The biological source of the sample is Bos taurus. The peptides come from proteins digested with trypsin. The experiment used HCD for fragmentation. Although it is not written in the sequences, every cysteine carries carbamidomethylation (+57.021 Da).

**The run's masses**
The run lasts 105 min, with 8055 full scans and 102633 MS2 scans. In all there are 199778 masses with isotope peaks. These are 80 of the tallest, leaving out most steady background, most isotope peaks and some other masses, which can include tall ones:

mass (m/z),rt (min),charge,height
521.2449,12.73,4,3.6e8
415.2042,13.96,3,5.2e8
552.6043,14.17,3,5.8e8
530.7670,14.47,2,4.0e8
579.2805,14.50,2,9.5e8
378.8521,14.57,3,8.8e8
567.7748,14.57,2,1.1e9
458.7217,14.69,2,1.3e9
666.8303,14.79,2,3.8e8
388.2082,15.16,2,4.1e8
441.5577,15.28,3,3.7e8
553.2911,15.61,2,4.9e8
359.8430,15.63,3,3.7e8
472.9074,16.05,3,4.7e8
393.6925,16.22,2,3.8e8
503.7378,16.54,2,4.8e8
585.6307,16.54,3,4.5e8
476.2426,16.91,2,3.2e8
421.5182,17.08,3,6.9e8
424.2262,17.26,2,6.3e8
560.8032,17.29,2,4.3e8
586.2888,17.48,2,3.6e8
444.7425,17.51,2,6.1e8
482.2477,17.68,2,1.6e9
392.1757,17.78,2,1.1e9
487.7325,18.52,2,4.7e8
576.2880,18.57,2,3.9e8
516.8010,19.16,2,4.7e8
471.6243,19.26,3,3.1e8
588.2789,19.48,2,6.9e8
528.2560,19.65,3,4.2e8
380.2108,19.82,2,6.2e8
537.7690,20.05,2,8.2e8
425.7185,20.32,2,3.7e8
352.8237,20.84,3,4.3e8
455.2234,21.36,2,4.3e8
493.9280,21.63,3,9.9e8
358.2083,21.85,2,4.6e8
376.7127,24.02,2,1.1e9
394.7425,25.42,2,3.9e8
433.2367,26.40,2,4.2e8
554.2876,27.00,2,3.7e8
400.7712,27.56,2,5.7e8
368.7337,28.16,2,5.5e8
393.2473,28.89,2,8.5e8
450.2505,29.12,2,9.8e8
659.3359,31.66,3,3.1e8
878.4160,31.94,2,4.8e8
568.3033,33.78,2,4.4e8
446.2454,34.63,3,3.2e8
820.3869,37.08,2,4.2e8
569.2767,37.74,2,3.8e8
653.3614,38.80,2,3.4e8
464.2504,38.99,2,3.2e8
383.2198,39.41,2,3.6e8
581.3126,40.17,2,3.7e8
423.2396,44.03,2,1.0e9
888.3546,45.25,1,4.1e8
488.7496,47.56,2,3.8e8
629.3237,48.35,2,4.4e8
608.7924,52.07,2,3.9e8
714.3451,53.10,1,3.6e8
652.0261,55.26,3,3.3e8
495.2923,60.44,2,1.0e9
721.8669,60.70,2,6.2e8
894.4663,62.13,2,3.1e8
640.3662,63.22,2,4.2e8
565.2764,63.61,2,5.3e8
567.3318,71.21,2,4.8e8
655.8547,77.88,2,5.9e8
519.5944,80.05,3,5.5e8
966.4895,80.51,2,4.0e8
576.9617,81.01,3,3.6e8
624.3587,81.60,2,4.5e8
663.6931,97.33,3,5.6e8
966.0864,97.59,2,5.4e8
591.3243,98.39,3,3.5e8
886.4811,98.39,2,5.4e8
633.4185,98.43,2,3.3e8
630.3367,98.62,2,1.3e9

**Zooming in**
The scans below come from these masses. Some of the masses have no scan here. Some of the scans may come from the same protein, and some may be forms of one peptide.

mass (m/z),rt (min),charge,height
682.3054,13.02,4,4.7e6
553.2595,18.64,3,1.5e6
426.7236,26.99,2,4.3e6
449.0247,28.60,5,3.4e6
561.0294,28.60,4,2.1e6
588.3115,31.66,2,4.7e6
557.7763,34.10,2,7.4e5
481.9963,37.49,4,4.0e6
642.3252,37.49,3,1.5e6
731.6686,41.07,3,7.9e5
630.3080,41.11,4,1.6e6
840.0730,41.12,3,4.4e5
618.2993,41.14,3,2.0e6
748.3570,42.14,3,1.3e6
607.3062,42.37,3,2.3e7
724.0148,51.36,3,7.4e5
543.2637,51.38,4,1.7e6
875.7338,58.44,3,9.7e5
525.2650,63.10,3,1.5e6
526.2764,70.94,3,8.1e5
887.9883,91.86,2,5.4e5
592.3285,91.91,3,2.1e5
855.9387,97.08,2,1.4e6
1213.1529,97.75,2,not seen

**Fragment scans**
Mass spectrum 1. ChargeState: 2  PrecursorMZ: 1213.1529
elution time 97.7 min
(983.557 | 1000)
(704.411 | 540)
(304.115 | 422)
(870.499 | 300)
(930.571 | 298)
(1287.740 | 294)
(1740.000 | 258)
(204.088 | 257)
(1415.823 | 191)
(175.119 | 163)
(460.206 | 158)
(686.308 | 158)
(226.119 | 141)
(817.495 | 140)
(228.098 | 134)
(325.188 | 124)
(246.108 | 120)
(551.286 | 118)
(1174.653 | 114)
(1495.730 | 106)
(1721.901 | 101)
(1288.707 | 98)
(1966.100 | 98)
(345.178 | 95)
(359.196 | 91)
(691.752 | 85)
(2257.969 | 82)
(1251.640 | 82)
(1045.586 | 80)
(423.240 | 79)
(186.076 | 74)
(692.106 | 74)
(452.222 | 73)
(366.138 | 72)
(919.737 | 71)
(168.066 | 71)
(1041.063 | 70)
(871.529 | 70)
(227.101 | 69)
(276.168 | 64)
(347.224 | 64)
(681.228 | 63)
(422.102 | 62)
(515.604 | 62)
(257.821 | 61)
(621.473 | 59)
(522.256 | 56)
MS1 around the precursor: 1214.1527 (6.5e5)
Annotation: y17++ 983.557 | y6 704.411 | y15++ 870.499 | y8 930.571 | y11 1287.740 | y15 1740.000 | y12 1415.823 | y1 175.119 | b5 460.206 | b7 686.308 | internal PQ 226.119 | y7 817.495 | b3-H2O 228.098 | internal PQV 325.188 | b3 246.108 | internal PEPQV 551.286 | y10 1174.653 | b14 1495.730 | b16 1721.901 | y17 1966.100 | b4 345.178 | b12 1251.640 | y9 1045.586 | y3 423.240 | y18++ 1041.063 | internal PE 227.101 | y2 276.168
Top hit: SSAVDPEPQVKLEDILPLAFTR (0.99)
Protein: Heterochromatin protein 1-binding protein 3 (HP1BP3, Q08DU9)

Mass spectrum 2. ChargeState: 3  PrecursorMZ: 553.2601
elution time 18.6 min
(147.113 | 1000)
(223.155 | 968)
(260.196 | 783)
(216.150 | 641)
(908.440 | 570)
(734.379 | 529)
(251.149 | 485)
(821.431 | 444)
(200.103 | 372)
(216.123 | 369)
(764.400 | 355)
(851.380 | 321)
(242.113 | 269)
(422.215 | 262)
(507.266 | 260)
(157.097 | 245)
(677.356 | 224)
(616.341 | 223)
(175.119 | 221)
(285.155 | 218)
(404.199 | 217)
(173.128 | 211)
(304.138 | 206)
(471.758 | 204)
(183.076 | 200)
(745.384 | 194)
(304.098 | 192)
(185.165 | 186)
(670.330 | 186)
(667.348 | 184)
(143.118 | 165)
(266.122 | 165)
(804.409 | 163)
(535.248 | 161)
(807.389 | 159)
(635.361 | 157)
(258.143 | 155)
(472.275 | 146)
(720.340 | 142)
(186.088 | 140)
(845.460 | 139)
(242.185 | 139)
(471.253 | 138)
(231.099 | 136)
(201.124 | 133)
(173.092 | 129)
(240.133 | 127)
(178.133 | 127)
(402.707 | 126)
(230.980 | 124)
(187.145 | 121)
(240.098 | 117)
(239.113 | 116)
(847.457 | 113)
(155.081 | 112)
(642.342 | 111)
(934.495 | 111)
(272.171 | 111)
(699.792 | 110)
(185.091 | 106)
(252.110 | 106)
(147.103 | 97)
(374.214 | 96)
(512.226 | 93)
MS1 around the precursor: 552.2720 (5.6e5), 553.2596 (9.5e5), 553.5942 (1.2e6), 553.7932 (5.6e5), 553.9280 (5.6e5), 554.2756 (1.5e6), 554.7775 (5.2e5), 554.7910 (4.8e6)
Annotation: y1 147.113 | a2 223.155 | y2 260.196 | b2 251.149 | y7 851.380 | b4 507.266 | b6++ 404.199 | b5 670.330 | b6 807.389 | y6 720.340 | y2-H2O 242.185 | b11++ 699.792
Top hit: HIQQYHMEDSEIK (0.99)
Protein: Protein OS-9 (OS9, Q3MHX6)

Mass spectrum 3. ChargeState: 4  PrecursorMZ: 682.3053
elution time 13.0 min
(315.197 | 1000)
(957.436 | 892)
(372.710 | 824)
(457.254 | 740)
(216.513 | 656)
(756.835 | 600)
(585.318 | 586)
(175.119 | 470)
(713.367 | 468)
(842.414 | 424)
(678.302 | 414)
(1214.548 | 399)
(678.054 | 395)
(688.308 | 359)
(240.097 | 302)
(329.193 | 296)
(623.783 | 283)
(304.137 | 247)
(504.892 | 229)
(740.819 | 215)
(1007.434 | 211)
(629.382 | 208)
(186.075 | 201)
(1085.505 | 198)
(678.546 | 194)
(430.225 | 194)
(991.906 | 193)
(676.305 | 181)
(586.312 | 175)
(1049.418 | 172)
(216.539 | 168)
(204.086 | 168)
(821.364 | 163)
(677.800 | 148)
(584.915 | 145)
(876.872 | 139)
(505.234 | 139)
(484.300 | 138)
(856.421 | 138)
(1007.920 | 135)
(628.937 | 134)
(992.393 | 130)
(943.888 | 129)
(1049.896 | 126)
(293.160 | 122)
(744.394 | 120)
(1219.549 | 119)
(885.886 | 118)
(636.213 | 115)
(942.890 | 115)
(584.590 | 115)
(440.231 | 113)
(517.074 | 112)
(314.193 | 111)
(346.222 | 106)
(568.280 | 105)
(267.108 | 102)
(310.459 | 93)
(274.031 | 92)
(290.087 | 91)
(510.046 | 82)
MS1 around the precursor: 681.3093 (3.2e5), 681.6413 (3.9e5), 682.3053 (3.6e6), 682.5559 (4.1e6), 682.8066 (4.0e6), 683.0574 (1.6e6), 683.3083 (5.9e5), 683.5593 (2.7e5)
Annotation: y5++ 315.197 | b8 957.436 | y6++ 372.710 | b4 457.254 | y12++ 756.835 | b5 585.318 | y1 175.119 | b6 713.367 | b7 842.414 | p-NH3++++ isotope 678.302 | b10 1214.548 | p-NH3++++ 678.054 | y11++ 688.308 | b3 329.193 | y10++ 623.783 | y12+++ 504.892 | b12++ 740.819 | y16++ 1007.434 | y5 629.382 | b9 1085.505 | y7++ 430.225 | b16++ 991.906 | b11++ 676.305 | b17++ 1049.418 | y13++ 821.364 | p-H2O++++ 677.800 | y14-NH3++ 876.872 | y4-NH3 484.300 | y15+++ 628.937 | b5++ 293.160 | y15++ 942.890 | b4-NH3 440.231 | y2-NH3 314.193 | b5-NH3 568.280 | internal EH 267.108
Top hit: RTAQQQEDQEHEEEEDDQAVRR (0.99)
Protein: IGBP1 protein (IGBP1, A7YY24)

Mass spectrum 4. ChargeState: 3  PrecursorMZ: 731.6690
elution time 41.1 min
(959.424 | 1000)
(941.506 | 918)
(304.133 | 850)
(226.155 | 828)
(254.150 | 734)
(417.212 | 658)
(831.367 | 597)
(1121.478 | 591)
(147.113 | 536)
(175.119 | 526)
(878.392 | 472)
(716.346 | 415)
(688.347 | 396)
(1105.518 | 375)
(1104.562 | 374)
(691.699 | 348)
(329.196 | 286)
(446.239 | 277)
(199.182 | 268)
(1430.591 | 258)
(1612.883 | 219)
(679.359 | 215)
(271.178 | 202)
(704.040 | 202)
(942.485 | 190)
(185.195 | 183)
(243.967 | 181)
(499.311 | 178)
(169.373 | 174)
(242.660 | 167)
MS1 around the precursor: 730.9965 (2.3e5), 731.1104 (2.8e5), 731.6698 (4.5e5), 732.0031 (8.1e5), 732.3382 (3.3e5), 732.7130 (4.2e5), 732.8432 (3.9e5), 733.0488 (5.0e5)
Annotation: b8 959.424 | b7 831.367 | y9 1121.478 | y1 147.113 | y7 878.392 | b6 716.346 | a6 688.347
Top hit: RIEEGMDQINEDMREAEK (0.90)
Protein: Synaptosomal-associated protein (SNAP23, A0ABZ3NNG4)

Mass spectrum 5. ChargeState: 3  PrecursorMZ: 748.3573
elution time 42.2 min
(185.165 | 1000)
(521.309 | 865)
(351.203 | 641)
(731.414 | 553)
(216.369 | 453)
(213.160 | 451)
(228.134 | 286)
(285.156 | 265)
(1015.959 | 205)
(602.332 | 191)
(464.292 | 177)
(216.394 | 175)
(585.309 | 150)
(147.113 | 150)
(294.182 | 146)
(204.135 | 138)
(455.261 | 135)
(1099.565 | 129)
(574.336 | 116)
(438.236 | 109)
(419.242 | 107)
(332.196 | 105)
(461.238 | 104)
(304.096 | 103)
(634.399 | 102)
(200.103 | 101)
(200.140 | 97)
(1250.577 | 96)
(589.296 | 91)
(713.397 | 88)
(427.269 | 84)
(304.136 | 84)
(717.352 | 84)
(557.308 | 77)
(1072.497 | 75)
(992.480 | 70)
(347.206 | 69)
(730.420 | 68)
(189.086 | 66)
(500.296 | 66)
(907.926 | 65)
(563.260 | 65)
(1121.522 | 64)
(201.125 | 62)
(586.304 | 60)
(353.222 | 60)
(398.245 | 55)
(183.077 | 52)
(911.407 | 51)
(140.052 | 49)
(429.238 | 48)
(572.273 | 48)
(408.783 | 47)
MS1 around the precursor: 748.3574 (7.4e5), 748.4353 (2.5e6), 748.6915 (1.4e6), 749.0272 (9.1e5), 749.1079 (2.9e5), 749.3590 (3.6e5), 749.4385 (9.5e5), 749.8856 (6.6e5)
Annotation: a2 185.165 | b2 213.160 | y17++ 1015.959 | y1 147.113 | y2 204.135 | y3 332.196 | y4 461.238 | y10 1250.577 | y5 589.296 | y6 717.352 | y18++ 1072.497 | y8 992.480 | y15++ 907.926 | y9 1121.522 | b4 429.238 | y5-NH3 572.273
Top hit: VLTDLDQAHEEFQQQEQGK (0.99)
Protein: RAS protein activator like 1 (RASAL1, A0A3Q1N802)

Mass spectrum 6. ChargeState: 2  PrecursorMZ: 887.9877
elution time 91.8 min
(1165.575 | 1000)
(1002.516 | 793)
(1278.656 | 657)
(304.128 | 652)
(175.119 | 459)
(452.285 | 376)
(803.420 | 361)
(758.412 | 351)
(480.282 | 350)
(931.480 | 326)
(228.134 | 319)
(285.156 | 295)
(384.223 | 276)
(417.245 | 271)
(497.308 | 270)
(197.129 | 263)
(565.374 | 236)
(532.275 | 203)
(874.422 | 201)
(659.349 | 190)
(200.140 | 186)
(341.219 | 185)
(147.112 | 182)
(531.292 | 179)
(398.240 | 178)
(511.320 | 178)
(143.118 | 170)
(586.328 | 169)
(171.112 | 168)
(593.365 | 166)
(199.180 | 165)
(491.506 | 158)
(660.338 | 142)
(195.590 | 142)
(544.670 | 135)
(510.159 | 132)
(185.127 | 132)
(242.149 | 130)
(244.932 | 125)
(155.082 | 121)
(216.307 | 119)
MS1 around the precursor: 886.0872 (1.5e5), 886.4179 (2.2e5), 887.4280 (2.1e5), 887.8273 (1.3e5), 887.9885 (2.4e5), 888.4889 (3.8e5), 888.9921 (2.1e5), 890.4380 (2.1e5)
Annotation: y10 1165.575 | y9 1002.516 | y11 1278.656 | y1 175.119 | y7 803.420 | b5-NH3 480.282 | y8 931.480 | internal LN 228.134 | internal GLN 285.156 | b4 384.223 | y3 417.245 | b5 497.308 | y4 532.275 | internal LN-CO 200.140 | internal LNL 341.219 | internal GLNL 398.240 | internal GL-CO 143.118 | internal GL 171.112 | b6-NH3 593.365
Top hit: VGLNLLYAQTVADIER (0.99)
Protein: Sorting nexin-17 (SNX17, Q5EA77)

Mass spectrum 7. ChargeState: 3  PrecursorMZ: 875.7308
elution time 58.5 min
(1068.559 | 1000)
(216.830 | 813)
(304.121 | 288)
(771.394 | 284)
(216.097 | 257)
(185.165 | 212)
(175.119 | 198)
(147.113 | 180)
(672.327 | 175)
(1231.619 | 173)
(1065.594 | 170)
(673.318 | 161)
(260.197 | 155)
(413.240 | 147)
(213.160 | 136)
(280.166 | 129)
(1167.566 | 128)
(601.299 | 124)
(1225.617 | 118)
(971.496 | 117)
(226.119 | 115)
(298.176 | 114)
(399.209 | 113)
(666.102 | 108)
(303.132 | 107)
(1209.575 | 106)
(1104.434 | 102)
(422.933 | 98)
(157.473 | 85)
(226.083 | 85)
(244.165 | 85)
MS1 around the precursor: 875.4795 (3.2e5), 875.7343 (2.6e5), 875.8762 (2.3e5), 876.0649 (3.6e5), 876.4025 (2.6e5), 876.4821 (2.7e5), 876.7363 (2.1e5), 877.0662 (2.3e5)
Annotation: y10 1068.559 | y7 771.394 | b2 216.097 | internal IV-CO 185.165 | y1 175.119 | y6 672.327 | y11 1231.619 | internal IV 213.160 | internal PSI-H2O 280.166 | y5 601.299 | y9 971.496 | internal PSI 298.176 | y3 399.209 | b3 303.132 | b11 1104.434
Top hit: TNSAENNTANSSMAYPSIVAMASHR via the M+1 peak (0.65) / TNSAEN(deam)NTANSSMAYPSIVAMASHR (0.10) / TNSAENN(deam)TANSSMAYPSIVAMASHR (0.10) / TNSAENNTAN(deam)SSMAYPSIVAMASHR (0.10)
The extra dalton could be deamidation or an isotope peak.
Protein: IGBP1 protein (IGBP1, A7YY24)

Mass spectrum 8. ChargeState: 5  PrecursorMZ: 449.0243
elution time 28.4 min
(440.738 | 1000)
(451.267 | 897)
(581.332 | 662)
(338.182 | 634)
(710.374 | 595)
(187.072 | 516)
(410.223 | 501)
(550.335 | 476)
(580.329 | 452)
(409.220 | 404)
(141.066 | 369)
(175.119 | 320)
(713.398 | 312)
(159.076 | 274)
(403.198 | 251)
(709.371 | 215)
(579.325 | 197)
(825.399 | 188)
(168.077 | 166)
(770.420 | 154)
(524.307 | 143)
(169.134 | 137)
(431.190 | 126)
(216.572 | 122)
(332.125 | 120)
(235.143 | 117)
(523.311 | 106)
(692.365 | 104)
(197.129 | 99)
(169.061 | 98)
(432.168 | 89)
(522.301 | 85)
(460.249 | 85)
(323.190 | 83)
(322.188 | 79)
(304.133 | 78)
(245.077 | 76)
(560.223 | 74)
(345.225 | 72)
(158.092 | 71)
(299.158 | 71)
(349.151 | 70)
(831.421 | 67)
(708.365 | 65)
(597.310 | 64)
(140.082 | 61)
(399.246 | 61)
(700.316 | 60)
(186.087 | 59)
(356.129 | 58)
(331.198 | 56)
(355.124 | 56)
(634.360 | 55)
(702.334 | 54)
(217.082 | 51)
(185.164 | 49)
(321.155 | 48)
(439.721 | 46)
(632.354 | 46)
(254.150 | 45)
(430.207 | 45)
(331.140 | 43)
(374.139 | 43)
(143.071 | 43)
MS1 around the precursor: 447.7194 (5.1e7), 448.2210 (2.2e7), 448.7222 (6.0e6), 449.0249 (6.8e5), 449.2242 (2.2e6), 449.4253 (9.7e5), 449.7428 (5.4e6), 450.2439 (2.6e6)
Annotation: y1 175.119 | b2++ 159.076 | b3 432.168 | y4 460.249 | b5 560.223 | y3 345.225 | y1-NH3 158.092 | y5++ 299.158 | y7 831.421 | y5 597.310 | b6++ 331.140
Top hit: CRDAGTELTGHLVPHHDGLR (0.90)
Protein: Cadherin EGF LAG seven-pass G-type receptor 2 (CELSR2, G3MXZ5)
Likely also present: ADEGISFR (2+), giving b2 187.072 | y2 322.188 | y3 409.220 | y4 522.301 | y5 579.325 | y6 708.365

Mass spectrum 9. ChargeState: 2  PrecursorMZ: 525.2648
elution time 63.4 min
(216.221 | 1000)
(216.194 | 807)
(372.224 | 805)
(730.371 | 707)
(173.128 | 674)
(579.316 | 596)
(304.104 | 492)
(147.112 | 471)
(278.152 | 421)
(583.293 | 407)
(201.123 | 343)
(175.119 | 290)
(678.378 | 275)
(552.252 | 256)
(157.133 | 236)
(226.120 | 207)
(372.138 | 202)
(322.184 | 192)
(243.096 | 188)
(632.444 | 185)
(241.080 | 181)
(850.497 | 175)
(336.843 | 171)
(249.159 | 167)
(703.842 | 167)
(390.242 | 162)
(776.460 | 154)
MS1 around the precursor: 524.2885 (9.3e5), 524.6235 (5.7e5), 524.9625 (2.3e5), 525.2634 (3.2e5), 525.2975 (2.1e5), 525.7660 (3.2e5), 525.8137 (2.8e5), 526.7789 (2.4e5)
Annotation: y5 579.316 | y1 147.112 | y2 278.152 | y6 678.378 | b3 372.138 | b2 243.096
Top hit: (ac)-AEEVSTLMK (0.70)
Protein: 5'-nucleotidase (NT5C3B, F1MLB9), if the peptide is right

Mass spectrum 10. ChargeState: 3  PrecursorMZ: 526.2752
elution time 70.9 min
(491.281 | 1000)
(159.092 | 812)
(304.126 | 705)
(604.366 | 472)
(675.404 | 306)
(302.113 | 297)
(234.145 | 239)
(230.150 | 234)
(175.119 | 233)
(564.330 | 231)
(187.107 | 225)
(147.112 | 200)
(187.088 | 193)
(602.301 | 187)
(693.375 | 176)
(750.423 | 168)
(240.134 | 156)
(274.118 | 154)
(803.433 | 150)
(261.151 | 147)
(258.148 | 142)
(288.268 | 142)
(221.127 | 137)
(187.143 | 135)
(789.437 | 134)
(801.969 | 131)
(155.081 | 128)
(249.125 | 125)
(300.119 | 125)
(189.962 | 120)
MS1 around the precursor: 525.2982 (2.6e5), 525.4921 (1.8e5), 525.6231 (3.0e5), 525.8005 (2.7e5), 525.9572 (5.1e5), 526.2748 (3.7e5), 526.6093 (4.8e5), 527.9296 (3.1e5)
Annotation: y5 491.281 | imm W 159.092 | y6 604.366 | y7 675.404 | internal WD 302.113 | y2 234.145 | b2 230.150 | y1 147.112 | internal WD-CO 274.118 | y8 789.437
Top hit: TKWDAWNALGSLSK (0.99)
Protein: Enoyl-CoA delta isomerase 2 (ECI2, F1MWY9)

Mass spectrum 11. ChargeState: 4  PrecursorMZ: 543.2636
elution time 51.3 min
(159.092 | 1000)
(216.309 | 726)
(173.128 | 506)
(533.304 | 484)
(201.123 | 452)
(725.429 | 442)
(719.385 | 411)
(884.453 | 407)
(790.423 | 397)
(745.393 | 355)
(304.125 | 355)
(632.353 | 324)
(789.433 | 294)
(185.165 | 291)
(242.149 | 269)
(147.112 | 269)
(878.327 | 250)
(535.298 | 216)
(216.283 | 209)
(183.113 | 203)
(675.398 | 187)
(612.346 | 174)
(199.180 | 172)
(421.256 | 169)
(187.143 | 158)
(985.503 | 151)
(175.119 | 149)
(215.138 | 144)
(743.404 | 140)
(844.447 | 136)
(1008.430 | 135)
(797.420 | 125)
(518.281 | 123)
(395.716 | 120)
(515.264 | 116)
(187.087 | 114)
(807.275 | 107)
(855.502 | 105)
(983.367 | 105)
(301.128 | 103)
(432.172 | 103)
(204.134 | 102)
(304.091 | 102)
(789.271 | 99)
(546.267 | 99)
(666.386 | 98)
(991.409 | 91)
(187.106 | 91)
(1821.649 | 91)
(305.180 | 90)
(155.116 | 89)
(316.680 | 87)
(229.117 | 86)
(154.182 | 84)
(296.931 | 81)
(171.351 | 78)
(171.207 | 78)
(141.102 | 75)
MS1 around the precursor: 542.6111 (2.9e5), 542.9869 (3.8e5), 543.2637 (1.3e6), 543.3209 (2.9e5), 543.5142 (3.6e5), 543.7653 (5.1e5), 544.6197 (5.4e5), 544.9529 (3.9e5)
Annotation: imm W 159.092 | y5 533.304 | y6 719.385 | y7 790.423 | y1 147.112 | b8-NH3 878.327 | b9 1008.430 | y7++ 395.716 | b7-NH3 807.275 | b9-NH3 991.409
Top hit: QEQAHDDAIWSVAWGSNKK (0.90)
Protein: Superkiller complex protein 8 (SKIC8, Q32LN7)

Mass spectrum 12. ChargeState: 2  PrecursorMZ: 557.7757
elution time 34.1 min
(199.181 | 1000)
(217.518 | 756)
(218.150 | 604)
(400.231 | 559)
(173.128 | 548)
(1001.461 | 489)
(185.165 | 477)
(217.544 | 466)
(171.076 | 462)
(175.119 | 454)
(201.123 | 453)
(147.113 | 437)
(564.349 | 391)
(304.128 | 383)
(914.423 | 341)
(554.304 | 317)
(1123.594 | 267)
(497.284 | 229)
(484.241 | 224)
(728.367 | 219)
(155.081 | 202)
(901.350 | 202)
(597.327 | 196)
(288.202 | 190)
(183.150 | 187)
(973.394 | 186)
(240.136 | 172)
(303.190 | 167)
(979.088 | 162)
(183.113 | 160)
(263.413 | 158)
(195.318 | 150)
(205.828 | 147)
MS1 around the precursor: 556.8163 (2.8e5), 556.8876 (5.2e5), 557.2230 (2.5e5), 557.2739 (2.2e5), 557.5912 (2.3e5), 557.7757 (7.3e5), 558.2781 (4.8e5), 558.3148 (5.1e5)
Annotation: a2 173.128 | y9 1001.461 | b2 201.123 | y1 147.113 | y8 914.423 | y4 484.241 | y6 728.367 | y5 597.327 | b3-H2O 240.136 | b2-H2O 183.113
Top hit: LSGEMLSYSK (0.99)
Protein: RAS protein activator like 1 (RASAL1, A0A3Q1N802)

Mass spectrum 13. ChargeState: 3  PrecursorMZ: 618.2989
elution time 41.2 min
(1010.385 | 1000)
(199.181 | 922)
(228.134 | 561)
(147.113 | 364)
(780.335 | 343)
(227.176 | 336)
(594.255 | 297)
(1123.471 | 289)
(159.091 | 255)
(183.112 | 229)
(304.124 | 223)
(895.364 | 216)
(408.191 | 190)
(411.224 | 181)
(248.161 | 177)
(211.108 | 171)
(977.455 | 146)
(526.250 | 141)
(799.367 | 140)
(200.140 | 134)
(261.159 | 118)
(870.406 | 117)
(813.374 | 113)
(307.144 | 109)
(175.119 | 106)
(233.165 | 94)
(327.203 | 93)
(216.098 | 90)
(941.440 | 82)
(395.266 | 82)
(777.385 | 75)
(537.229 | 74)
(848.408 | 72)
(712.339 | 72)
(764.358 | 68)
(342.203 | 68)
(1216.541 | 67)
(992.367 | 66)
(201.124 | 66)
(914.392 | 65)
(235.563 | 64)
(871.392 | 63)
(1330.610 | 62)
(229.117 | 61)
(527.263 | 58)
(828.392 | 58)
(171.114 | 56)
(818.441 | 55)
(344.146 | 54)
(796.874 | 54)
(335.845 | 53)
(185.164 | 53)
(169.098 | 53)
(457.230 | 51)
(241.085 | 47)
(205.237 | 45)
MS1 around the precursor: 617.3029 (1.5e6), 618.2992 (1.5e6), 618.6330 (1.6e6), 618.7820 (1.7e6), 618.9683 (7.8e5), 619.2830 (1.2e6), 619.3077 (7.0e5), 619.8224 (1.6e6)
Annotation: b2 228.134 | y1 147.113 | imm W 159.091 | y3 411.224 | y2 248.161 | b2-NH3 211.108 | y4 526.250 | y6 799.367 | a2 200.140 | y14++ 870.406 | y13++ 813.374 | b3 327.203 | y5 712.339 | y7 914.392
Top hit: LNVIRNDNDSWDYTK (0.99)
Protein: Heterogeneous nuclear ribonucleoprotein L-like (HNRPLL, Q08E28)

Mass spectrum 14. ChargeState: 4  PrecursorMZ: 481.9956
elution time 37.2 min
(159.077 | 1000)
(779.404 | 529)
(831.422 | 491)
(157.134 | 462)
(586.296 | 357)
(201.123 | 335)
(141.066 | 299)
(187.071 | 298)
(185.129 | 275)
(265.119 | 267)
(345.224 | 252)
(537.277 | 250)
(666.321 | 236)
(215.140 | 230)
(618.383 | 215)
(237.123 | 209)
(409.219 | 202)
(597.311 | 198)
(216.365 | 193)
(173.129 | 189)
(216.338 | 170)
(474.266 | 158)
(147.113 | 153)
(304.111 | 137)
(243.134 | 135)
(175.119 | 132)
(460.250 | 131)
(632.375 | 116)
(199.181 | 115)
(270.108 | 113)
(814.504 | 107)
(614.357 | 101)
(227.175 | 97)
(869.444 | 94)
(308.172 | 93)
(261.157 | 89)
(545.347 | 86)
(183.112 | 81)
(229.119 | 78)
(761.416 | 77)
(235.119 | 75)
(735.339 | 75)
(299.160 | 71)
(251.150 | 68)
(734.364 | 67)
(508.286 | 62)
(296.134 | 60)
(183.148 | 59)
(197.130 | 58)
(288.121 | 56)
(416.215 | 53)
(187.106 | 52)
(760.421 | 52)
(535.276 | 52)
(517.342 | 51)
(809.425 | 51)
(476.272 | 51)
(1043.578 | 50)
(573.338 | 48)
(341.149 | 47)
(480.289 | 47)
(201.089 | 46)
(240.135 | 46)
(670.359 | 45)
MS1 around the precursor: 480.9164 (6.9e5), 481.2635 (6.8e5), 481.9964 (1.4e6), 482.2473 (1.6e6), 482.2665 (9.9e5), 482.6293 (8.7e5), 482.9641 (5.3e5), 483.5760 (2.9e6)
Against scan 8, this peptide measures about 316.13 Da lighter. Shared peaks include scan 8's y1, y3, y4, y5, y5++ and y7.
Annotation: a2 159.077 | y7 831.422 | b2 187.071 | y3 345.224 | internal LTGH 409.219 | y5 597.311 | y1 175.119 | y4 460.250 | internal GTE-H2O 270.108 | internal GHL 308.172 | y5++ 299.160 | y6 734.364 | internal TGH 296.134 | internal GTE 288.121 | y7++ 416.215 | y9 1043.578
Top hit: DAGTELTGHLVPHHDGLR (0.90)
Protein: Cadherin EGF LAG seven-pass G-type receptor 2 (CELSR2, G3MXZ5)
Likely also present: KVVAFSPVTELKK (3+), giving y1 147.113 | b5 545.347 | y5 618.383 | b6 632.375 | y7 814.504

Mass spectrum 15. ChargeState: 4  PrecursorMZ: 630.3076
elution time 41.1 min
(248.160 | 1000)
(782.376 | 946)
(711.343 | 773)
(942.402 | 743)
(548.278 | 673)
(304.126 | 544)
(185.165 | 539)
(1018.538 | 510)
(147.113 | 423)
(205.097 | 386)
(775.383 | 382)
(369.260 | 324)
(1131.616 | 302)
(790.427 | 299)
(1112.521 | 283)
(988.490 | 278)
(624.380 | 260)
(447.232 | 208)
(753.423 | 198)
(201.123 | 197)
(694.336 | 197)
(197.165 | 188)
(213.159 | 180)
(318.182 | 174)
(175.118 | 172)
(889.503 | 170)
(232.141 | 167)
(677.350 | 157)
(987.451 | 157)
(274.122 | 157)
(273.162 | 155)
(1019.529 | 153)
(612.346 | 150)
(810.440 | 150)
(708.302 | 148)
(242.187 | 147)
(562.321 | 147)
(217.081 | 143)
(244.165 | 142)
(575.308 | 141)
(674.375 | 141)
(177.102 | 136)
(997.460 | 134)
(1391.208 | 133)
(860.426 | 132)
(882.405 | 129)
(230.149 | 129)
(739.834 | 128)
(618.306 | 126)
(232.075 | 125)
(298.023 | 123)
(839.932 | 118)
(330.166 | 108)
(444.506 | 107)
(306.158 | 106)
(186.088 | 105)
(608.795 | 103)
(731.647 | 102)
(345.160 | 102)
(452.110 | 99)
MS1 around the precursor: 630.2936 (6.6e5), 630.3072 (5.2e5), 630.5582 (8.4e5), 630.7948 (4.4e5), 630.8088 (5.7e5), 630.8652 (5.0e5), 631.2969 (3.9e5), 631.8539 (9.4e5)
Annotation: y2 248.160 | y5++ 304.126 | a2 185.165 | y1 147.113 | b3 369.260 | b6 624.380 | b7 753.423 | b2 213.159 | b8 810.440 | y6 708.302 | y2-H2O 230.149 | y12++ 739.834 | internal LTD 330.166 | y10-H2O++ 608.795
Top hit: IVRPGTEGTEEDARWLTDEDTK (0.90)
Protein: Protein OS-9 (OS9, Q3MHX6)
Likely also present: KIEVLDSLQSK (2+), giving b2 242.187 | y5 562.321 | y7 790.427 | y9 1018.538 | y10 1131.616

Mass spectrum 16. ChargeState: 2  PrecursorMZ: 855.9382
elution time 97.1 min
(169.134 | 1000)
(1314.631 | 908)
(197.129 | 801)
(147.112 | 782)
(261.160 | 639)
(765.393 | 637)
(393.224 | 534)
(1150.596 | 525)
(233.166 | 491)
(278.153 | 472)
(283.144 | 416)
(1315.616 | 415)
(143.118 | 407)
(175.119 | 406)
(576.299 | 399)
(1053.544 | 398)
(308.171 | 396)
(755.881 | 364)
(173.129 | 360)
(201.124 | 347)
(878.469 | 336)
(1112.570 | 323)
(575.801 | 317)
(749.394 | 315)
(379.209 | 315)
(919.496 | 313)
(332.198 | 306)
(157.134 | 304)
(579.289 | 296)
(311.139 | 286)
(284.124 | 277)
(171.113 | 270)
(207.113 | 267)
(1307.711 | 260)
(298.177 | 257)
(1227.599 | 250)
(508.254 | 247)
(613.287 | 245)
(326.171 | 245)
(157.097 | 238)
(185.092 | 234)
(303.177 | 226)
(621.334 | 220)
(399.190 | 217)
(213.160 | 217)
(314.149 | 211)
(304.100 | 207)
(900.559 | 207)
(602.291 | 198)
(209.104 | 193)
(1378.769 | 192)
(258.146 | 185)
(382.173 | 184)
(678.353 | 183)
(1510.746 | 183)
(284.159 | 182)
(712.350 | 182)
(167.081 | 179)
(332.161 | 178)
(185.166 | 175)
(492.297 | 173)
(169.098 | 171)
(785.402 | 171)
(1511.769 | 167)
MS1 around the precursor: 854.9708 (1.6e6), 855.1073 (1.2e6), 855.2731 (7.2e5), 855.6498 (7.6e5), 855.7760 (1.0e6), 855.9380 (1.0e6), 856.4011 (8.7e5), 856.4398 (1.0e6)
Annotation: y11 1314.631 | y6 765.393 | y1 175.119 | y13++ 755.881 | a2 173.129 | b2 201.124 | y7 878.469 | y9 1112.570 | y4 579.289 | b3 298.177 | y10 1227.599 | y2 303.177 | internal PVSD 399.190 | y5 678.353 | y13 1510.746 | internal PVS 284.159
Top hit: SLPVSDSFLSVFEQR (0.99)
Protein: Complement component C8 gamma chain (C8G, A0A3Q1MRQ2)

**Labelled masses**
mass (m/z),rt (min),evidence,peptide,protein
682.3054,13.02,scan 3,RTAQQQEDQEHEEEEDDQAVRR,IGBP1
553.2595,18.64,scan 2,HIQQYHMEDSEIK,OS9
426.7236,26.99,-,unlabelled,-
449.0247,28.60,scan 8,CRDAGTELTGHLVPHHDGLR,CELSR2
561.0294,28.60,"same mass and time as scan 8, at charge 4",CRDAGTELTGHLVPHHDGLR,CELSR2
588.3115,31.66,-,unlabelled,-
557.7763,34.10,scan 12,LSGEMLSYSK,RASAL1
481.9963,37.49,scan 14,DAGTELTGHLVPHHDGLR,CELSR2
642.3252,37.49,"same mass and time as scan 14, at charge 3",DAGTELTGHLVPHHDGLR,CELSR2
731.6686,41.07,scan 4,RIEEGMDQINEDMREAEK,SNAP23
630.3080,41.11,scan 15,IVRPGTEGTEEDARWLTDEDTK,OS9
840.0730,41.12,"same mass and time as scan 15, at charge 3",IVRPGTEGTEEDARWLTDEDTK,OS9
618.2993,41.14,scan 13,LNVIRNDNDSWDYTK,HNRPLL
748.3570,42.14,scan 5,VLTDLDQAHEEFQQQEQGK,RASAL1
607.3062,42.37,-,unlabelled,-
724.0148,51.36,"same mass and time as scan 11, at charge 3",QEQAHDDAIWSVAWGSNKK,SKIC8
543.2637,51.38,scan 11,QEQAHDDAIWSVAWGSNKK,SKIC8
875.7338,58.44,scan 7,TNSAENNTANSSMAYPSIVAMASHR via the M+1 peak (uncertain),IGBP1
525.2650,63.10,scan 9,(ac)-AEEVSTLMK (uncertain),"NT5C3B, if the peptide is right"
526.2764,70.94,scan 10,TKWDAWNALGSLSK,ECI2
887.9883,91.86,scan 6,VGLNLLYAQTVADIER,SNX17
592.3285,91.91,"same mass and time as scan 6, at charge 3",VGLNLLYAQTVADIER,SNX17
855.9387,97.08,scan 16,SLPVSDSFLSVFEQR,C8G
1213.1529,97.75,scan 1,SSAVDPEPQVKLEDILPLAFTR,HP1BP3

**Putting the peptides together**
- Scans 2 and 15: 2 peptides of Protein OS-9 (OS9, Q3MHX6). These scans cover residues 127-139 and 595-616 of its 667 residues.
- Scans 3 and 7: 2 peptides of IGBP1 protein (IGBP1, A7YY24). These scans cover residues 132-156 and 295-316 of its 338 residues.
- Scans 5 and 12: 2 peptides of RAS protein activator like 1 (RASAL1, A0A3Q1N802). These scans cover residues 620-629 and 811-829 of its 837 residues.
- Scans 8 and 14: 2 peptides of Cadherin EGF LAG seven-pass G-type receptor 2 (CELSR2, G3MXZ5). These scans cover residues 69-88 of its 3013 residues.